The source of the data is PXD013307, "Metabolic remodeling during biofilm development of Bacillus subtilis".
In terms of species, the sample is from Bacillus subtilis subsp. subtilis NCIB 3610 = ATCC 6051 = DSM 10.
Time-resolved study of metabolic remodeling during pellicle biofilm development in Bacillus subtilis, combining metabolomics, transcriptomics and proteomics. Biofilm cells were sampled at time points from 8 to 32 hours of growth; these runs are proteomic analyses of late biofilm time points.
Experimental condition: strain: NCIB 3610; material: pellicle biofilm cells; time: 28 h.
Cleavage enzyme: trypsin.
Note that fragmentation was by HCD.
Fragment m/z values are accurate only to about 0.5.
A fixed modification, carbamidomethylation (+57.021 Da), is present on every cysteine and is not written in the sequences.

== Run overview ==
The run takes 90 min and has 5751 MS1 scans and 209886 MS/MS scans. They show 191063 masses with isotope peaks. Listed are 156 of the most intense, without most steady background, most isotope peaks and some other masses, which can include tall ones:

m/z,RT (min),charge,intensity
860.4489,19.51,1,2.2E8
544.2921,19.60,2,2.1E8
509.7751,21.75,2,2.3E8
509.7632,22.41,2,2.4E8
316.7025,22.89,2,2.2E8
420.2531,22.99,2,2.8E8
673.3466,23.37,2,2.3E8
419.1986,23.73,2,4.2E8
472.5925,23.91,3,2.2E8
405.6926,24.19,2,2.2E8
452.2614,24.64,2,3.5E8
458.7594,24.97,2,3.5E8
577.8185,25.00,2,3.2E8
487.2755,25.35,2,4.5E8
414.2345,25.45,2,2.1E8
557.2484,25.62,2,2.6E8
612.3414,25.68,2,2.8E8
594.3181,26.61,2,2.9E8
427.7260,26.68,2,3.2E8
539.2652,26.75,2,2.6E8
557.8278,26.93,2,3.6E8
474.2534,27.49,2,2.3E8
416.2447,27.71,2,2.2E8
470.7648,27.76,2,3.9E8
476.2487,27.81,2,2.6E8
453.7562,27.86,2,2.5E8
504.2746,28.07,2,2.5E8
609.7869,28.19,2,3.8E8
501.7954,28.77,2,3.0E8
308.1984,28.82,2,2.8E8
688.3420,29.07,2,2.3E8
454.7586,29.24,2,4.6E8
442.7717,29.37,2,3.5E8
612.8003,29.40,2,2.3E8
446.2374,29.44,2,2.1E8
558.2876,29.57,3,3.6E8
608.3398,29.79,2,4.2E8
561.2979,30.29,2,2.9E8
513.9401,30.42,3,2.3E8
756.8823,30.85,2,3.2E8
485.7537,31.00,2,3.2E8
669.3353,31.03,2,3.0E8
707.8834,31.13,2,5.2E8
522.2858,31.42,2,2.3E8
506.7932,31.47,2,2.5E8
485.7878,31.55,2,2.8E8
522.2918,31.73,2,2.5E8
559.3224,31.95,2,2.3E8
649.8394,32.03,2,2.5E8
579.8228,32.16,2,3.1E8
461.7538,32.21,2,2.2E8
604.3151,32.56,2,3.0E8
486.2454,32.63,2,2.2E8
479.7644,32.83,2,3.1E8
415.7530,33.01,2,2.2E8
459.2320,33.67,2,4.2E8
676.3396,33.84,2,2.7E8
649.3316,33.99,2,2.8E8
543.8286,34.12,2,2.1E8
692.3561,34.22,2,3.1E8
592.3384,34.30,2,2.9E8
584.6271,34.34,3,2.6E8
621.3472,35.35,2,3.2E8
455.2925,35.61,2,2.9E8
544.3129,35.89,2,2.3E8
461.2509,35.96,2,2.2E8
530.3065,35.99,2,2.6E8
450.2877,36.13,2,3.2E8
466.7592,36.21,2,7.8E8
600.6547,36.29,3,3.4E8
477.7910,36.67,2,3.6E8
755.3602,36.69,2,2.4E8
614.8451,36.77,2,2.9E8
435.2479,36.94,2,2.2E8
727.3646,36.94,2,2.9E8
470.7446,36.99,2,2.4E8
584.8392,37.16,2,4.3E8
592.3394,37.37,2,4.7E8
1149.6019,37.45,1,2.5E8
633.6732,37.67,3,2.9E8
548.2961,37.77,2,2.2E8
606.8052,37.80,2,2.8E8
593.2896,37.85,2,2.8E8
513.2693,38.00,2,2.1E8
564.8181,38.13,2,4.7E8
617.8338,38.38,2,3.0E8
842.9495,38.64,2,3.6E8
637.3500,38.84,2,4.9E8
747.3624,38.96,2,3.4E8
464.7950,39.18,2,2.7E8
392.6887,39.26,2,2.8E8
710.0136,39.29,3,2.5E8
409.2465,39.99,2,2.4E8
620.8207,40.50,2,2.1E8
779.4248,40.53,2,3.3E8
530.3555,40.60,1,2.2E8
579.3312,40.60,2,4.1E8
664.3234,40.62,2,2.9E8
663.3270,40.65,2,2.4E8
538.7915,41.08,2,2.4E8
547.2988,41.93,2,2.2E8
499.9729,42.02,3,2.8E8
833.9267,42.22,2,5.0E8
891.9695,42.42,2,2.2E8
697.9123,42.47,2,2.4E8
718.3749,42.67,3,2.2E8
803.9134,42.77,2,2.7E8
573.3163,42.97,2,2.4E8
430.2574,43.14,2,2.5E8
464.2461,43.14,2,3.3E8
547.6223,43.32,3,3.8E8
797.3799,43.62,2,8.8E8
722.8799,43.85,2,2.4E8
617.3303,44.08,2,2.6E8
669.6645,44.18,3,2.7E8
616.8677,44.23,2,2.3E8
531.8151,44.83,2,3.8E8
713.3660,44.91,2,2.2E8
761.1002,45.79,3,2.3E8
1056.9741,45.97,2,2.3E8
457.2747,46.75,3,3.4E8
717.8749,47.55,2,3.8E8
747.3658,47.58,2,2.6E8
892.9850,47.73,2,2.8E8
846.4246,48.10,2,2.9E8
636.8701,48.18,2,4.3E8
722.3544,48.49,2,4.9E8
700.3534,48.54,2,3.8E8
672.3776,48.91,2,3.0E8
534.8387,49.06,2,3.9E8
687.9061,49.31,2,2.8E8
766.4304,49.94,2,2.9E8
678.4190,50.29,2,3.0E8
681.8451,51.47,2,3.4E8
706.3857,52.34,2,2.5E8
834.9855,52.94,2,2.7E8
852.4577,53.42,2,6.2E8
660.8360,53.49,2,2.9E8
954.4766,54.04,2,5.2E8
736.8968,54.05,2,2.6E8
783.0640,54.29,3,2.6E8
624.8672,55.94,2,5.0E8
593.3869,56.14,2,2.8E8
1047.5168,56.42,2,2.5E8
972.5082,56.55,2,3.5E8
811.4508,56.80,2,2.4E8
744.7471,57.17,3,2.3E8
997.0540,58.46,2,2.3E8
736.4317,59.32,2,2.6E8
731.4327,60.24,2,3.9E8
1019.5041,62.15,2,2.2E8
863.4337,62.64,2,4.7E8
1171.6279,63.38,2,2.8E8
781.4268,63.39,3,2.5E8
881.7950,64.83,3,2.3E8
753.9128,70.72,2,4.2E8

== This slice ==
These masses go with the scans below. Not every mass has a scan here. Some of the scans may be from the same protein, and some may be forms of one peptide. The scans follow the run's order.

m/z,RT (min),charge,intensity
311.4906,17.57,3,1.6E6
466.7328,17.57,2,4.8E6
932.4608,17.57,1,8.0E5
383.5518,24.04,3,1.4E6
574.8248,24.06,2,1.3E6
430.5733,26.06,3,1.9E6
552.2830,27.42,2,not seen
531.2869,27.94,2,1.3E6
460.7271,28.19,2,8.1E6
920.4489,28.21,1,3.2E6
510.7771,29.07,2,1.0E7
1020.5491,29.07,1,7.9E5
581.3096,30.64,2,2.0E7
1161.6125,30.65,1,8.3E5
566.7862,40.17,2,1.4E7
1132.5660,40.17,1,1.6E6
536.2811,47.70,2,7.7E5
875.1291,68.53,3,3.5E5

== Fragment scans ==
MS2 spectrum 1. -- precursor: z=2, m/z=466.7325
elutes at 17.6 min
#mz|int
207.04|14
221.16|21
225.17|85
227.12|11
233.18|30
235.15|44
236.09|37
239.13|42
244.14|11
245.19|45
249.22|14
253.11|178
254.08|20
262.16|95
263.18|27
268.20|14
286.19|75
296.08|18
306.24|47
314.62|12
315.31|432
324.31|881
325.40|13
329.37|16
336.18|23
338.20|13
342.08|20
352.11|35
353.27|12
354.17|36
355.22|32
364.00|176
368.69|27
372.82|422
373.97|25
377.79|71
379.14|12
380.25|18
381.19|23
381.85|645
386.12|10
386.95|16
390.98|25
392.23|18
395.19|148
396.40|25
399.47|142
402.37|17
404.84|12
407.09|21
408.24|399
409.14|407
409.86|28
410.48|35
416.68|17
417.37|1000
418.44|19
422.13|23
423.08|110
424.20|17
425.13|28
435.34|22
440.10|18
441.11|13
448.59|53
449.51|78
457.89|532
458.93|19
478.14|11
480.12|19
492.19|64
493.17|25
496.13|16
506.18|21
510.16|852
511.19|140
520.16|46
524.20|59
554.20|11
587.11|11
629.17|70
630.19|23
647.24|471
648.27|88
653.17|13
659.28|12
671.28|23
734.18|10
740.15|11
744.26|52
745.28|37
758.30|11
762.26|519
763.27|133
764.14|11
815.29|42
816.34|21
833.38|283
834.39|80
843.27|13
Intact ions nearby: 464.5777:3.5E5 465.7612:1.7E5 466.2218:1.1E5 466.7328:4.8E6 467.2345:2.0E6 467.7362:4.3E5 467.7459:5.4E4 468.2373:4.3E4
Possible sequences: {"VADHTFSR": "99%"}
From: 3-dehydroquinate synthase (aroB, P31102)
Peak identities: 262.16 y2; 286.19 b3; 324.31 y5^2; 381.85 y6^2; 409.14 y3; 417.37 y7^2; 423.08 b4; 424.20 b4 isotope; 457.89 precursor-H2O^2; 492.19 y4-H2O; 506.18 b5-H2O; 510.16 y4; 511.19 y4 isotope; 524.20 b5; 629.17 y5-H2O; 647.24 y5; 648.27 y5 isotope; 671.28 b6; 744.26 y6-H2O; 762.26 y6; 763.27 y6 isotope; 815.29 y7-H2O; 833.38 y7; 834.39 y7 isotope

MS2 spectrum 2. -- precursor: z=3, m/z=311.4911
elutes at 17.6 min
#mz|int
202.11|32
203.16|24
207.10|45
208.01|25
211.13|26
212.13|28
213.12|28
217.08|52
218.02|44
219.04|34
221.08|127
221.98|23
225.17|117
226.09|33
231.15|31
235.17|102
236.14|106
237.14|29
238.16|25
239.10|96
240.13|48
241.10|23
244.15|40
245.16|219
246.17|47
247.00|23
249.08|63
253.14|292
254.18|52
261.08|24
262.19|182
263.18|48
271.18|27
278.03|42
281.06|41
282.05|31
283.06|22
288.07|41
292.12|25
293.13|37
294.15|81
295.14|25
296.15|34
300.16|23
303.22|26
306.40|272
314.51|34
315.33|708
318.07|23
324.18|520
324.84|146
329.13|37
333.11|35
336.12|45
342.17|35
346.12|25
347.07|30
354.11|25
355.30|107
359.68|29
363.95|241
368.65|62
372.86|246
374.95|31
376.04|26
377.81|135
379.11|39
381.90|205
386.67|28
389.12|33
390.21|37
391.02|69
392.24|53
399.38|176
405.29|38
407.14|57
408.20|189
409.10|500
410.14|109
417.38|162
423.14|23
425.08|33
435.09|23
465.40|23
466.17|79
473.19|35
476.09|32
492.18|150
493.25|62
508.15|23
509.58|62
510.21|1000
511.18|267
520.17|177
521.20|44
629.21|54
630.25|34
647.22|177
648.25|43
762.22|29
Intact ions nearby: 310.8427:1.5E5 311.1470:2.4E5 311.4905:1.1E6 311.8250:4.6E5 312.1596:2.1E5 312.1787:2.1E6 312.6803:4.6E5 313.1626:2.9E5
Same neutral mass as scan 1, in a different charge state and at about the same time. Shared peaks include that scan's y2, y3, y4, y5, y5^2, y6, y6^2 and y7^2.
Possible sequences: {"VADHTFSR": "99%"}
From: 3-dehydroquinate synthase (aroB, P31102)
Peak identities: 262.19 y2; 315.33 y5-H2O^2; 324.18 y5^2; 381.90 y6^2; 409.10 y3; 410.14 y3 isotope; 417.38 y7^2; 423.14 b4; 510.21 y4; 511.18 y4 isotope; 647.22 y5; 648.25 y5 isotope; 762.22 y6

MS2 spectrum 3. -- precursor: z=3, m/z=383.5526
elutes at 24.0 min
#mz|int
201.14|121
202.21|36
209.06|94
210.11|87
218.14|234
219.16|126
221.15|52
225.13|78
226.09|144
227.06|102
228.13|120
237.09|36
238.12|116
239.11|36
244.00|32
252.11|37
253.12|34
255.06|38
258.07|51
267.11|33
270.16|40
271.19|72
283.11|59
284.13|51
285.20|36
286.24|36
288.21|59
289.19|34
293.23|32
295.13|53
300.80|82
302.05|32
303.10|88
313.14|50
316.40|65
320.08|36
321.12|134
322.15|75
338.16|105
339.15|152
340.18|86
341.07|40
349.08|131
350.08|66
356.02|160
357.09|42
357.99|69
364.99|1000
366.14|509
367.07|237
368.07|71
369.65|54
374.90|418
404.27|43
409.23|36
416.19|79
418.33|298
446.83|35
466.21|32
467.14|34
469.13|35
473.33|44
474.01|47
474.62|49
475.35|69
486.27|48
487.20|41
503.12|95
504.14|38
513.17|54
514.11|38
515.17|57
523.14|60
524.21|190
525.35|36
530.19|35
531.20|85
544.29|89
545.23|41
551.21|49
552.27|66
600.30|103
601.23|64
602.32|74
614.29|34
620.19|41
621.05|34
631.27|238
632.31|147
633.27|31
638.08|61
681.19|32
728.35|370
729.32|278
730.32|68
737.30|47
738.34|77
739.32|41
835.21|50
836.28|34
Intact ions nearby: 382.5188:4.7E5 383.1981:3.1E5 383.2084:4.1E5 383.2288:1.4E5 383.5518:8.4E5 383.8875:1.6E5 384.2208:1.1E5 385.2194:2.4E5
Possible sequences: {"SLGYPSQIRK": "99%"}
From: 3-dehydroquinate synthase (aroB, P31102)
Peak identities: 201.14 b2; 258.07 b3; 303.10 y2; 364.99 y6^2; 416.19 y3; 531.20 y9^2; 544.29 y4; 545.23 y4 isotope; 631.27 y5; 728.35 y6

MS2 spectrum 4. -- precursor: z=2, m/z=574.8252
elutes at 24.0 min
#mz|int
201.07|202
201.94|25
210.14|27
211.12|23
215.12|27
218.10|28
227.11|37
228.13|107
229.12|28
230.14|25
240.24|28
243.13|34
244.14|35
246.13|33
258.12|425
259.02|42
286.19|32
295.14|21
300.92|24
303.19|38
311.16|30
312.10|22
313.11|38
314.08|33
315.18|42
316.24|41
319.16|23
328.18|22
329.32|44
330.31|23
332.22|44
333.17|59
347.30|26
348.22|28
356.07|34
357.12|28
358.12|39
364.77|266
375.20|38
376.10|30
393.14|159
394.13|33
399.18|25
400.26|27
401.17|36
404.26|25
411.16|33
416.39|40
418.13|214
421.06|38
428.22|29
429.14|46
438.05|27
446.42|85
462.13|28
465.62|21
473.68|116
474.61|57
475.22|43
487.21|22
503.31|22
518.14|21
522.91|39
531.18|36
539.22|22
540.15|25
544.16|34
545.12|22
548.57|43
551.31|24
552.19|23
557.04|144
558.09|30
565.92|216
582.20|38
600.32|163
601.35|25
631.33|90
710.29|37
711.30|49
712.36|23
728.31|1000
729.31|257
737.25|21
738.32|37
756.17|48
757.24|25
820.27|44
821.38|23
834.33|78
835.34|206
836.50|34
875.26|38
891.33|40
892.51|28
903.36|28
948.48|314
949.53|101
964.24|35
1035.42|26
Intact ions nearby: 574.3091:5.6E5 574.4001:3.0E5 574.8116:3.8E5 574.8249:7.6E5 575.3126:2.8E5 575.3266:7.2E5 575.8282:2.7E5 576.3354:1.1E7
The same neutral mass as scan 3, in a different charge state and at about the same time. The peaks in common include that scan's b2, b3, y2, y5, y6 and y6^2.
Possible sequences: {"SLGYPSQIRK": "99%"}
From: 3-dehydroquinate synthase (aroB, P31102)
Peak identities: 201.07 b2; 258.12 b3; 303.19 y2; 364.77 y6^2; 393.14 a4; 399.18 y3-NH3; 446.42 y7^2; 518.14 b5; 565.92 precursor-H2O^2; 631.33 y5; 728.31 y6; 729.31 y6 isotope; 948.48 y8; 949.53 y8 isotope

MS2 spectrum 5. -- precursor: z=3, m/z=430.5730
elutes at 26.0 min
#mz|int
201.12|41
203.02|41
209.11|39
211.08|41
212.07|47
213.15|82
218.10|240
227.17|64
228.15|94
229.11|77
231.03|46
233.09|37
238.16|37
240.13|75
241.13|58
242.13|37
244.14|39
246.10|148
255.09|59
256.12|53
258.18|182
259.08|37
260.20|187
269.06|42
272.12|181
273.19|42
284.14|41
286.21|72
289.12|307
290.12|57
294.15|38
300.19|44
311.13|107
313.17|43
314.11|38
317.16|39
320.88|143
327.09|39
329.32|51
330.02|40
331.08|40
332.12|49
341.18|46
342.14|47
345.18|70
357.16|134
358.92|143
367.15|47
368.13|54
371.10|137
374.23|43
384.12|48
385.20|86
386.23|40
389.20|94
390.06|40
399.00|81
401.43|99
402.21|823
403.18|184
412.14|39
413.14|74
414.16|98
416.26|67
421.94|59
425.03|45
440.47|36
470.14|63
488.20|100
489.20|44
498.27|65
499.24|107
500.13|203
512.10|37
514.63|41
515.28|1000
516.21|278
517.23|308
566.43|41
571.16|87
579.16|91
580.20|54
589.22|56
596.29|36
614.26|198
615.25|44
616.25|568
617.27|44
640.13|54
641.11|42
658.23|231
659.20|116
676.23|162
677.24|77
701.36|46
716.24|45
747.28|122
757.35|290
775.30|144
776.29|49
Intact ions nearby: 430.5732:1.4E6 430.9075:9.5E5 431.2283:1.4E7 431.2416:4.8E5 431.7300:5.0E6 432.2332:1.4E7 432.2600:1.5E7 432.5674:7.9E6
Possible sequences: {"KETETSVLLNR": "99%"}
From: 3-dehydroquinate synthase (aroB, P31102)
Peak identities: 258.18 b2 or y4^2; 272.12 y2-NH3; 289.12 y2; 385.20 y3-NH3; 402.21 y3; 403.18 y3 isotope; 488.20 b4; 489.20 b4 isotope; 515.28 y4; 516.21 y4 isotope; 517.23 y9^2; 589.22 b5; 614.26 y5; 615.25 y5 isotope; 658.23 b6-H2O; 659.20 b6-H2O isotope; 676.23 b6; 677.24 b6 isotope; 701.36 y6; 757.35 b7-H2O; 775.30 b7; 776.29 b7 isotope

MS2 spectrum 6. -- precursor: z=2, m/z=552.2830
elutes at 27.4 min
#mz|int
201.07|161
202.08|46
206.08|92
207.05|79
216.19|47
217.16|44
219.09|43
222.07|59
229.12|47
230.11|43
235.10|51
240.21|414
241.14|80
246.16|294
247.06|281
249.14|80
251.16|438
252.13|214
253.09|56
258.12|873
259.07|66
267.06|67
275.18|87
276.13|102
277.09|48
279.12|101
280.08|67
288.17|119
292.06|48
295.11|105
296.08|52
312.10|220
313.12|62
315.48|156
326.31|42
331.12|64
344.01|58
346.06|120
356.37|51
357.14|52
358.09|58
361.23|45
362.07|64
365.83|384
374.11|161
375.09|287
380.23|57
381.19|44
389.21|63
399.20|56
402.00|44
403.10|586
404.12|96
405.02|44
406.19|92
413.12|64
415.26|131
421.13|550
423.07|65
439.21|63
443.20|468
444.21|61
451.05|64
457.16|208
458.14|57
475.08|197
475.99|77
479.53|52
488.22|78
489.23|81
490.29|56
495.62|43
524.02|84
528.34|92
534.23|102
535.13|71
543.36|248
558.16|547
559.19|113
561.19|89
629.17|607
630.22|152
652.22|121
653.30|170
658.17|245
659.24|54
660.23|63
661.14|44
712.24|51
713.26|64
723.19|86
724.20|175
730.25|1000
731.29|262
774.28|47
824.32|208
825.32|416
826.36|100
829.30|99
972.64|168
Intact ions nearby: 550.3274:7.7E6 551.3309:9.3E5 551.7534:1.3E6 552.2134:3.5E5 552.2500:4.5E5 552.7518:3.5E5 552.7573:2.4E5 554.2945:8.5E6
Possible sequences: unidentified

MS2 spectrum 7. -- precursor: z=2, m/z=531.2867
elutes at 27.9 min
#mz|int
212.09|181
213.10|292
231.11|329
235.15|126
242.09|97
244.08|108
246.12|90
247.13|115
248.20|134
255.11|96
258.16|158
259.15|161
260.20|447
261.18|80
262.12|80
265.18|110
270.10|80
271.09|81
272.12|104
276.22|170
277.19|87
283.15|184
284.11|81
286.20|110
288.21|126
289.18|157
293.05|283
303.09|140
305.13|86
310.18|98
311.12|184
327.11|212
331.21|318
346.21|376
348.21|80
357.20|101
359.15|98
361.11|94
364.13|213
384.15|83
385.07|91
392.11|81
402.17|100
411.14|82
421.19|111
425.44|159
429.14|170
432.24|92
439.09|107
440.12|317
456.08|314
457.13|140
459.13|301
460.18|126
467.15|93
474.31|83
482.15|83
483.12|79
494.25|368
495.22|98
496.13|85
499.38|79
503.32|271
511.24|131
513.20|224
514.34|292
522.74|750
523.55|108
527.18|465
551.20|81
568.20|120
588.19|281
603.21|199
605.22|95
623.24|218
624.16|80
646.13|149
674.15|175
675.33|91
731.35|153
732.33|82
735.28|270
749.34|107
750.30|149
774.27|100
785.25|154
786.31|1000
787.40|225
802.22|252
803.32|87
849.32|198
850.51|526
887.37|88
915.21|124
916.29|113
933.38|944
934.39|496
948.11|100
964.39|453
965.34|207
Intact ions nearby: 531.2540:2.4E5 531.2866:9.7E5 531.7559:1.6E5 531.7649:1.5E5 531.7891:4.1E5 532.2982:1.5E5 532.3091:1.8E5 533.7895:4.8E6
Possible sequences: {"KFYEYAIK": "99%"}
From: SPbeta prophage-derived uncharacterized protein YokE (yokE, O32002)
Peak identities: 242.09 y2-H2O; 258.16 b2-H2O; 259.15 b2-NH3; 260.20 y2; 331.21 y3; 411.14 a3; 421.19 b3-H2O; 439.09 b3; 494.25 y4; 495.22 y4 isotope; 551.20 b4-NH3; 568.20 b4; 605.22 y5-H2O; 623.24 y5; 624.16 y5 isotope; 731.35 b5; 732.33 b5 isotope; 785.25 b6-NH3; 786.31 y6; 787.40 y6 isotope; 802.22 b6; 803.32 b6 isotope; 933.38 y7; 934.39 y7 isotope

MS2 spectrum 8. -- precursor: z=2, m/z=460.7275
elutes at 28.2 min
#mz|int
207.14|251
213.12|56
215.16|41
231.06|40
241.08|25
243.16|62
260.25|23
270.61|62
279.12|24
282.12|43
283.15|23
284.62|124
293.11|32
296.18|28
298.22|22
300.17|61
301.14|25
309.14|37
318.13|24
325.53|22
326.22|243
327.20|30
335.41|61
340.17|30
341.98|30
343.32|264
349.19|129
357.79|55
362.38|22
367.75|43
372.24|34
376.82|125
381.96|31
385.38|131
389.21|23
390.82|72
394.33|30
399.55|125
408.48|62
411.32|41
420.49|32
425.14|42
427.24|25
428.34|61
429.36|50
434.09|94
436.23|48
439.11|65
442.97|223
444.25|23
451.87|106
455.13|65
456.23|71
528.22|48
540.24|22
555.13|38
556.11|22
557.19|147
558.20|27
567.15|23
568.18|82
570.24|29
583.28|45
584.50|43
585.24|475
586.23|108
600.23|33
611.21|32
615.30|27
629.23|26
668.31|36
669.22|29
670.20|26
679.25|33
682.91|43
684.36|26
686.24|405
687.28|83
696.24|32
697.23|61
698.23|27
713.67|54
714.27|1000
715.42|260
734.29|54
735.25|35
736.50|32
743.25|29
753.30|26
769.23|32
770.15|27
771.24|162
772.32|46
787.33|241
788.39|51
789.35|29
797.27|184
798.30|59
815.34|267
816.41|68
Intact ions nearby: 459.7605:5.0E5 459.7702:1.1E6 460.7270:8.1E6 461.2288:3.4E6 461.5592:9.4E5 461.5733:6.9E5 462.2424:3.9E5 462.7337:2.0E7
Possible sequences: {"WRLEETS": "99%"}
From: 3-dehydroquinate synthase (aroB, P31102)
Peak identities: 207.14 y2; 326.22 b2-NH3; 451.87 precursor-H2O^2; 456.23 b3; 568.18 b4-NH3; 585.24 b4; 586.23 b4 isotope; 714.27 b5; 715.42 b5 isotope; 734.29 y6; 787.33 a6; 797.27 b6-H2O; 815.34 b6; 816.41 b6 isotope

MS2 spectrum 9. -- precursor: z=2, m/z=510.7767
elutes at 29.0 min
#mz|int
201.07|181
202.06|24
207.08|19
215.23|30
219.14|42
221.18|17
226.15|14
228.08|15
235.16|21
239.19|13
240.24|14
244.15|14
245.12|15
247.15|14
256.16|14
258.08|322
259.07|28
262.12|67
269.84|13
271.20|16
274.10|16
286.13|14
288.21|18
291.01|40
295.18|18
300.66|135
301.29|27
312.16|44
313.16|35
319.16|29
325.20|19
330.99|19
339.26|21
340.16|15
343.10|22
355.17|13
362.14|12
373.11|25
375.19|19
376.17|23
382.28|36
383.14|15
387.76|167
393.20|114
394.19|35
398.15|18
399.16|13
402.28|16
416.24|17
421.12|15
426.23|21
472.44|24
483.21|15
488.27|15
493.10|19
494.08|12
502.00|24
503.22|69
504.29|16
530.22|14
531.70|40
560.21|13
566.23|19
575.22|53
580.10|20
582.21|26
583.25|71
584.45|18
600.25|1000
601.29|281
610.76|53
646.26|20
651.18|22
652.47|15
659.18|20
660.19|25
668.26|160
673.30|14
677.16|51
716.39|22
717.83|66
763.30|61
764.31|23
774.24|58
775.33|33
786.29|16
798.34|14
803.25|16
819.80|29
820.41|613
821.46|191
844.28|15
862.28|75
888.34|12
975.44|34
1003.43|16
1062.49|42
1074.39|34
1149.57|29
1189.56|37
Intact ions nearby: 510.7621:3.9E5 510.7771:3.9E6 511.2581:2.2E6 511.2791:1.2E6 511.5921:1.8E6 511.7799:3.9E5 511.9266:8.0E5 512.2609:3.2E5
Against scan 4, this peptide measures about 128.10 Da lighter. Recurring here: that scan's b2 and b3. Moved by the same mass, divided by the ion's charge: that scan's y5 to 503.22 (y4 here), y6 to 600.25 (y5 here), y6^2 to 300.66 (y5^2 here), y7^2 to 382.28 (y6^2 here), y8 to 820.41 (y7 here).
Possible sequences: {"SLGYPSQIR": "99%"}
From: 3-dehydroquinate synthase (aroB, P31102)
Peak identities: 201.07 b2; 258.08 b3; 300.66 y5^2; 382.28 y6^2; 393.20 a4; 503.22 y4; 504.29 y4 isotope; 582.21 y5-H2O; 583.25 y5-NH3; 584.45 y5-NH3 isotope; 600.25 y5; 601.29 y5 isotope; 763.30 y6; 764.31 y6 isotope; 820.41 y7; 821.46 y7 isotope

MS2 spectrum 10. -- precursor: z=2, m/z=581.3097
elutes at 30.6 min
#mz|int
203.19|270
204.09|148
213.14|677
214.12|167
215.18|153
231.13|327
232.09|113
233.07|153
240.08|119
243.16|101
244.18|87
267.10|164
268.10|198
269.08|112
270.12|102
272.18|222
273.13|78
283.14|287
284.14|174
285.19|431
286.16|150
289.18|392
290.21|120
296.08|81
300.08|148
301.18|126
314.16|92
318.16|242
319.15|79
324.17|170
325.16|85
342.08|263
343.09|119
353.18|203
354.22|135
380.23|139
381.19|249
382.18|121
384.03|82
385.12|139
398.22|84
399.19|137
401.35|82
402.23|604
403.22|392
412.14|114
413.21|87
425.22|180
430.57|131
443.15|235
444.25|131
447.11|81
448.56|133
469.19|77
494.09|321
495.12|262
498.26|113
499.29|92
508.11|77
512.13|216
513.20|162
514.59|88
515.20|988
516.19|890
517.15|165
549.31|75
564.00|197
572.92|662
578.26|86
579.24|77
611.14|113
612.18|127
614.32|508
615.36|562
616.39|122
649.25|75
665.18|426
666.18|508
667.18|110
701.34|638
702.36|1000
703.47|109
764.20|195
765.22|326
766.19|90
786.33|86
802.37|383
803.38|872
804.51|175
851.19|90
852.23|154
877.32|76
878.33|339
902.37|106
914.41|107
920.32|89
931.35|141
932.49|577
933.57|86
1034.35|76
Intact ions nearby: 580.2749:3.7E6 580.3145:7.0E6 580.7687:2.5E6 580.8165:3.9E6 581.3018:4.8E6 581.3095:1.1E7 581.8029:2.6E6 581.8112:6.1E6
Against scan 5, this peptide measures about 128.09 Da lighter. Recurring here: scan 5's y2, y3, y4, y5 and y6.
Possible sequences: {"ETETSVLLNR": "99%"}
From: 3-dehydroquinate synthase (aroB, P31102)
Peak identities: 231.13 b2; 289.18 y2; 342.08 b3-H2O; 385.12 y3-NH3; 402.23 y3; 443.15 b4-H2O; 498.26 y4-NH3; 515.20 y4; 614.32 y5; 701.34 y6; 802.37 y7; 914.41 y8-NH3

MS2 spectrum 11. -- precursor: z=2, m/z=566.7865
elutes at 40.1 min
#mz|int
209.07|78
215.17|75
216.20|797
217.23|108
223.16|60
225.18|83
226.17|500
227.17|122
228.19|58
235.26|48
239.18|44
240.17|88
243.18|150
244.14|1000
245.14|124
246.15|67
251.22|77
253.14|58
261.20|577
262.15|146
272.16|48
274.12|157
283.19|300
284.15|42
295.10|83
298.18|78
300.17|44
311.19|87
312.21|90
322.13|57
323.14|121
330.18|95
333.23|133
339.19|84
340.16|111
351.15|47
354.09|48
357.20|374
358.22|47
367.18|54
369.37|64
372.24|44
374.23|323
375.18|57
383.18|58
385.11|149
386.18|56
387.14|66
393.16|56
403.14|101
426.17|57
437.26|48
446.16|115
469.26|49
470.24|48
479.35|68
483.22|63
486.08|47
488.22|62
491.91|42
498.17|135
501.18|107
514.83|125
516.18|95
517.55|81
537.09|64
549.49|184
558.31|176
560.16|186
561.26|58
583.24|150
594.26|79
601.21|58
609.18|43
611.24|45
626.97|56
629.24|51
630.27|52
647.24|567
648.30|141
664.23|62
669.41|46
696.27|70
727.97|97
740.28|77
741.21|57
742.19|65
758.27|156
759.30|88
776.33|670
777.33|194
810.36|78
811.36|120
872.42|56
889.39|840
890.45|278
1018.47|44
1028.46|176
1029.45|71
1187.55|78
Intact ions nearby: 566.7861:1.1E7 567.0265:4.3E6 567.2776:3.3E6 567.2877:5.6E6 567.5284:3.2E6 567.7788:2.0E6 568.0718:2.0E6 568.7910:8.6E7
Possible sequences: {"NELESWLNK": "99%"}
From: 3-dehydroquinate synthase (aroB, P31102)
Peak identities: 216.20 a2; 226.17 b2-H2O; 243.18 y2-H2O; 244.14 b2; 261.20 y2; 339.19 b3-H2O; 340.16 b3-NH3; 357.20 b3; 358.22 b3 isotope; 374.23 y3; 375.18 y3 isotope; 469.26 b4-NH3; 486.08 b4; 560.16 y4; 561.26 y4 isotope; 629.24 y5-H2O; 630.27 y5-NH3; 647.24 y5; 648.30 y5 isotope; 742.19 b6-NH3; 758.27 y6-H2O; 776.33 y6; 777.33 y6 isotope; 889.39 y7; 890.45 y7 isotope; 1018.47 y8

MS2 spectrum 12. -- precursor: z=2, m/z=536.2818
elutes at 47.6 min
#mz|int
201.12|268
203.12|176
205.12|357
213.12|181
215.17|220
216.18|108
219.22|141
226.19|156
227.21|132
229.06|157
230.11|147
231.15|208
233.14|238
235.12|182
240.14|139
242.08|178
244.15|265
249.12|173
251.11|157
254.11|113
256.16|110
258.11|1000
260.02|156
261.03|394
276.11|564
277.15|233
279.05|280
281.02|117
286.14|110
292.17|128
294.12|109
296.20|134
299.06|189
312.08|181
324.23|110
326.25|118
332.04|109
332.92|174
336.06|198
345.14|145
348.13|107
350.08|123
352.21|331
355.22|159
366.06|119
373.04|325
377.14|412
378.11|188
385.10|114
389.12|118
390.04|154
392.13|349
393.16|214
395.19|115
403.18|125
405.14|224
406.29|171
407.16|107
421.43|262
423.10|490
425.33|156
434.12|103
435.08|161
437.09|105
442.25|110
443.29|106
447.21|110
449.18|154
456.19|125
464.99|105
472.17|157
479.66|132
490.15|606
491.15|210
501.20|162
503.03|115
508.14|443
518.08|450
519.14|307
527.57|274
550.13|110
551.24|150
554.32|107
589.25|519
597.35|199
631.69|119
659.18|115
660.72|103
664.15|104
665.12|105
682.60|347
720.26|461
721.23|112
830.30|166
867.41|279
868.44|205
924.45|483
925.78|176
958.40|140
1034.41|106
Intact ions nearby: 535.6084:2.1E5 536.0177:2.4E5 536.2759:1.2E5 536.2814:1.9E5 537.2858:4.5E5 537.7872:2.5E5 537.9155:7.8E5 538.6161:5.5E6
Possible sequences: {"FGFMVITEK": "99%"}
From: SPbeta prophage-derived uncharacterized protein YokE (yokE, O32002)
Peak identities: 205.12 b2; 276.11 y2; 324.23 a3; 352.21 b3; 377.14 y3; 490.15 y4; 491.15 y4 isotope; 589.25 y5; 720.26 y6; 721.23 y6 isotope; 867.41 y7; 924.45 y8

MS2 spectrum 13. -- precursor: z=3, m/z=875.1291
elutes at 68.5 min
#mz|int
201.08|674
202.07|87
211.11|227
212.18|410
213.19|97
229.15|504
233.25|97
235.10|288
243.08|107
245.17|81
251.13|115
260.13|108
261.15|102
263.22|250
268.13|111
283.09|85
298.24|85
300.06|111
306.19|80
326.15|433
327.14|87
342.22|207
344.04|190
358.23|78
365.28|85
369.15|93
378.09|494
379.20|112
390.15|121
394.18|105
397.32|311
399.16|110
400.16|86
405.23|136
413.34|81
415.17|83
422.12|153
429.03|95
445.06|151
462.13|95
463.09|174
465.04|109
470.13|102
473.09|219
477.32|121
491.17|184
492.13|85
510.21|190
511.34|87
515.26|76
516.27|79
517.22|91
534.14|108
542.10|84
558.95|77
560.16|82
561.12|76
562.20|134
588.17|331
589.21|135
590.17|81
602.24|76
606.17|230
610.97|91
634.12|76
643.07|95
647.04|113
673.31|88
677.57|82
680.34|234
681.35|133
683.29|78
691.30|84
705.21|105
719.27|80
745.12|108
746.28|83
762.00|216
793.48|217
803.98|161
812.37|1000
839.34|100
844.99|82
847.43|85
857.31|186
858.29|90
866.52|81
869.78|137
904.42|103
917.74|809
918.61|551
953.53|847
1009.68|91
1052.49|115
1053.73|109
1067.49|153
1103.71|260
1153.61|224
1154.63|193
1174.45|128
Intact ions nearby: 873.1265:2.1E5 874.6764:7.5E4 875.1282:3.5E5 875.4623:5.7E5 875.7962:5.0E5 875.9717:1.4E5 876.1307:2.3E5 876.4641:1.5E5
Possible sequences: {"EVDFDIAPNPLGMATMQLGILHLK": "99%"}
From: SPbeta prophage-derived uncharacterized protein YokE (yokE, O32002)
Peak identities: 201.08 a2; 229.15 b2; 243.08 y2-NH3; 260.13 y2; 326.15 b3-H2O; 344.04 b3; 397.32 y3 or y7^2; 491.17 b4; 510.21 y4; 511.34 y4 isotope; 588.17 b5-H2O; 589.21 b5-H2O isotope; 606.17 b5; 680.34 y6; 681.35 y6 isotope; 691.30 a6 or b13-H2O^2; 719.27 b6; 793.48 y7; 812.37 y15^2; 917.74 y17^2; 1009.68 y19^2; 1052.49 y9; 1153.61 y10; 1154.63 y10 isotope

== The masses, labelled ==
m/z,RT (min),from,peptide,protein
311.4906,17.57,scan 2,VADHTFSR,aroB
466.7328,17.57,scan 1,VADHTFSR,aroB
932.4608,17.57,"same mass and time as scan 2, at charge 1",VADHTFSR,aroB
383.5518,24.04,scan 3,SLGYPSQIRK,aroB
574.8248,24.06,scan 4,SLGYPSQIRK,aroB
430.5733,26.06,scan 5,KETETSVLLNR,aroB
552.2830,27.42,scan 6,unknown,-
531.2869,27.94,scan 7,KFYEYAIK,yokE
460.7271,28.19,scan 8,WRLEETS,aroB
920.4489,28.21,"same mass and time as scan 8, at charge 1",WRLEETS,aroB
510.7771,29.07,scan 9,SLGYPSQIR,aroB
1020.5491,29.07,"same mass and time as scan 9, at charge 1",SLGYPSQIR,aroB
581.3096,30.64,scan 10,ETETSVLLNR,aroB
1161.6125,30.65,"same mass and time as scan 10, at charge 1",ETETSVLLNR,aroB
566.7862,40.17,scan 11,NELESWLNK,aroB
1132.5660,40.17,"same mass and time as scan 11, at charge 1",NELESWLNK,aroB
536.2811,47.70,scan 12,FGFMVITEK,yokE
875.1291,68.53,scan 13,EVDFDIAPNPLGMATMQLGILHLK,yokE

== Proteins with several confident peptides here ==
- Scans 1, 2, 3, 4, 5, 8, 9, 10 and 11: 7 peptides of 3-dehydroquinate synthase (aroB, P31102). These scans cover residues 297-316 and 339-362 of its 362 residues.
- Scans 7, 12 and 13: 3 peptides of SPbeta prophage-derived uncharacterized protein YokE (yokE, O32002). These scans cover residues 37-44, 69-77 and 104-127 of its 160 residues.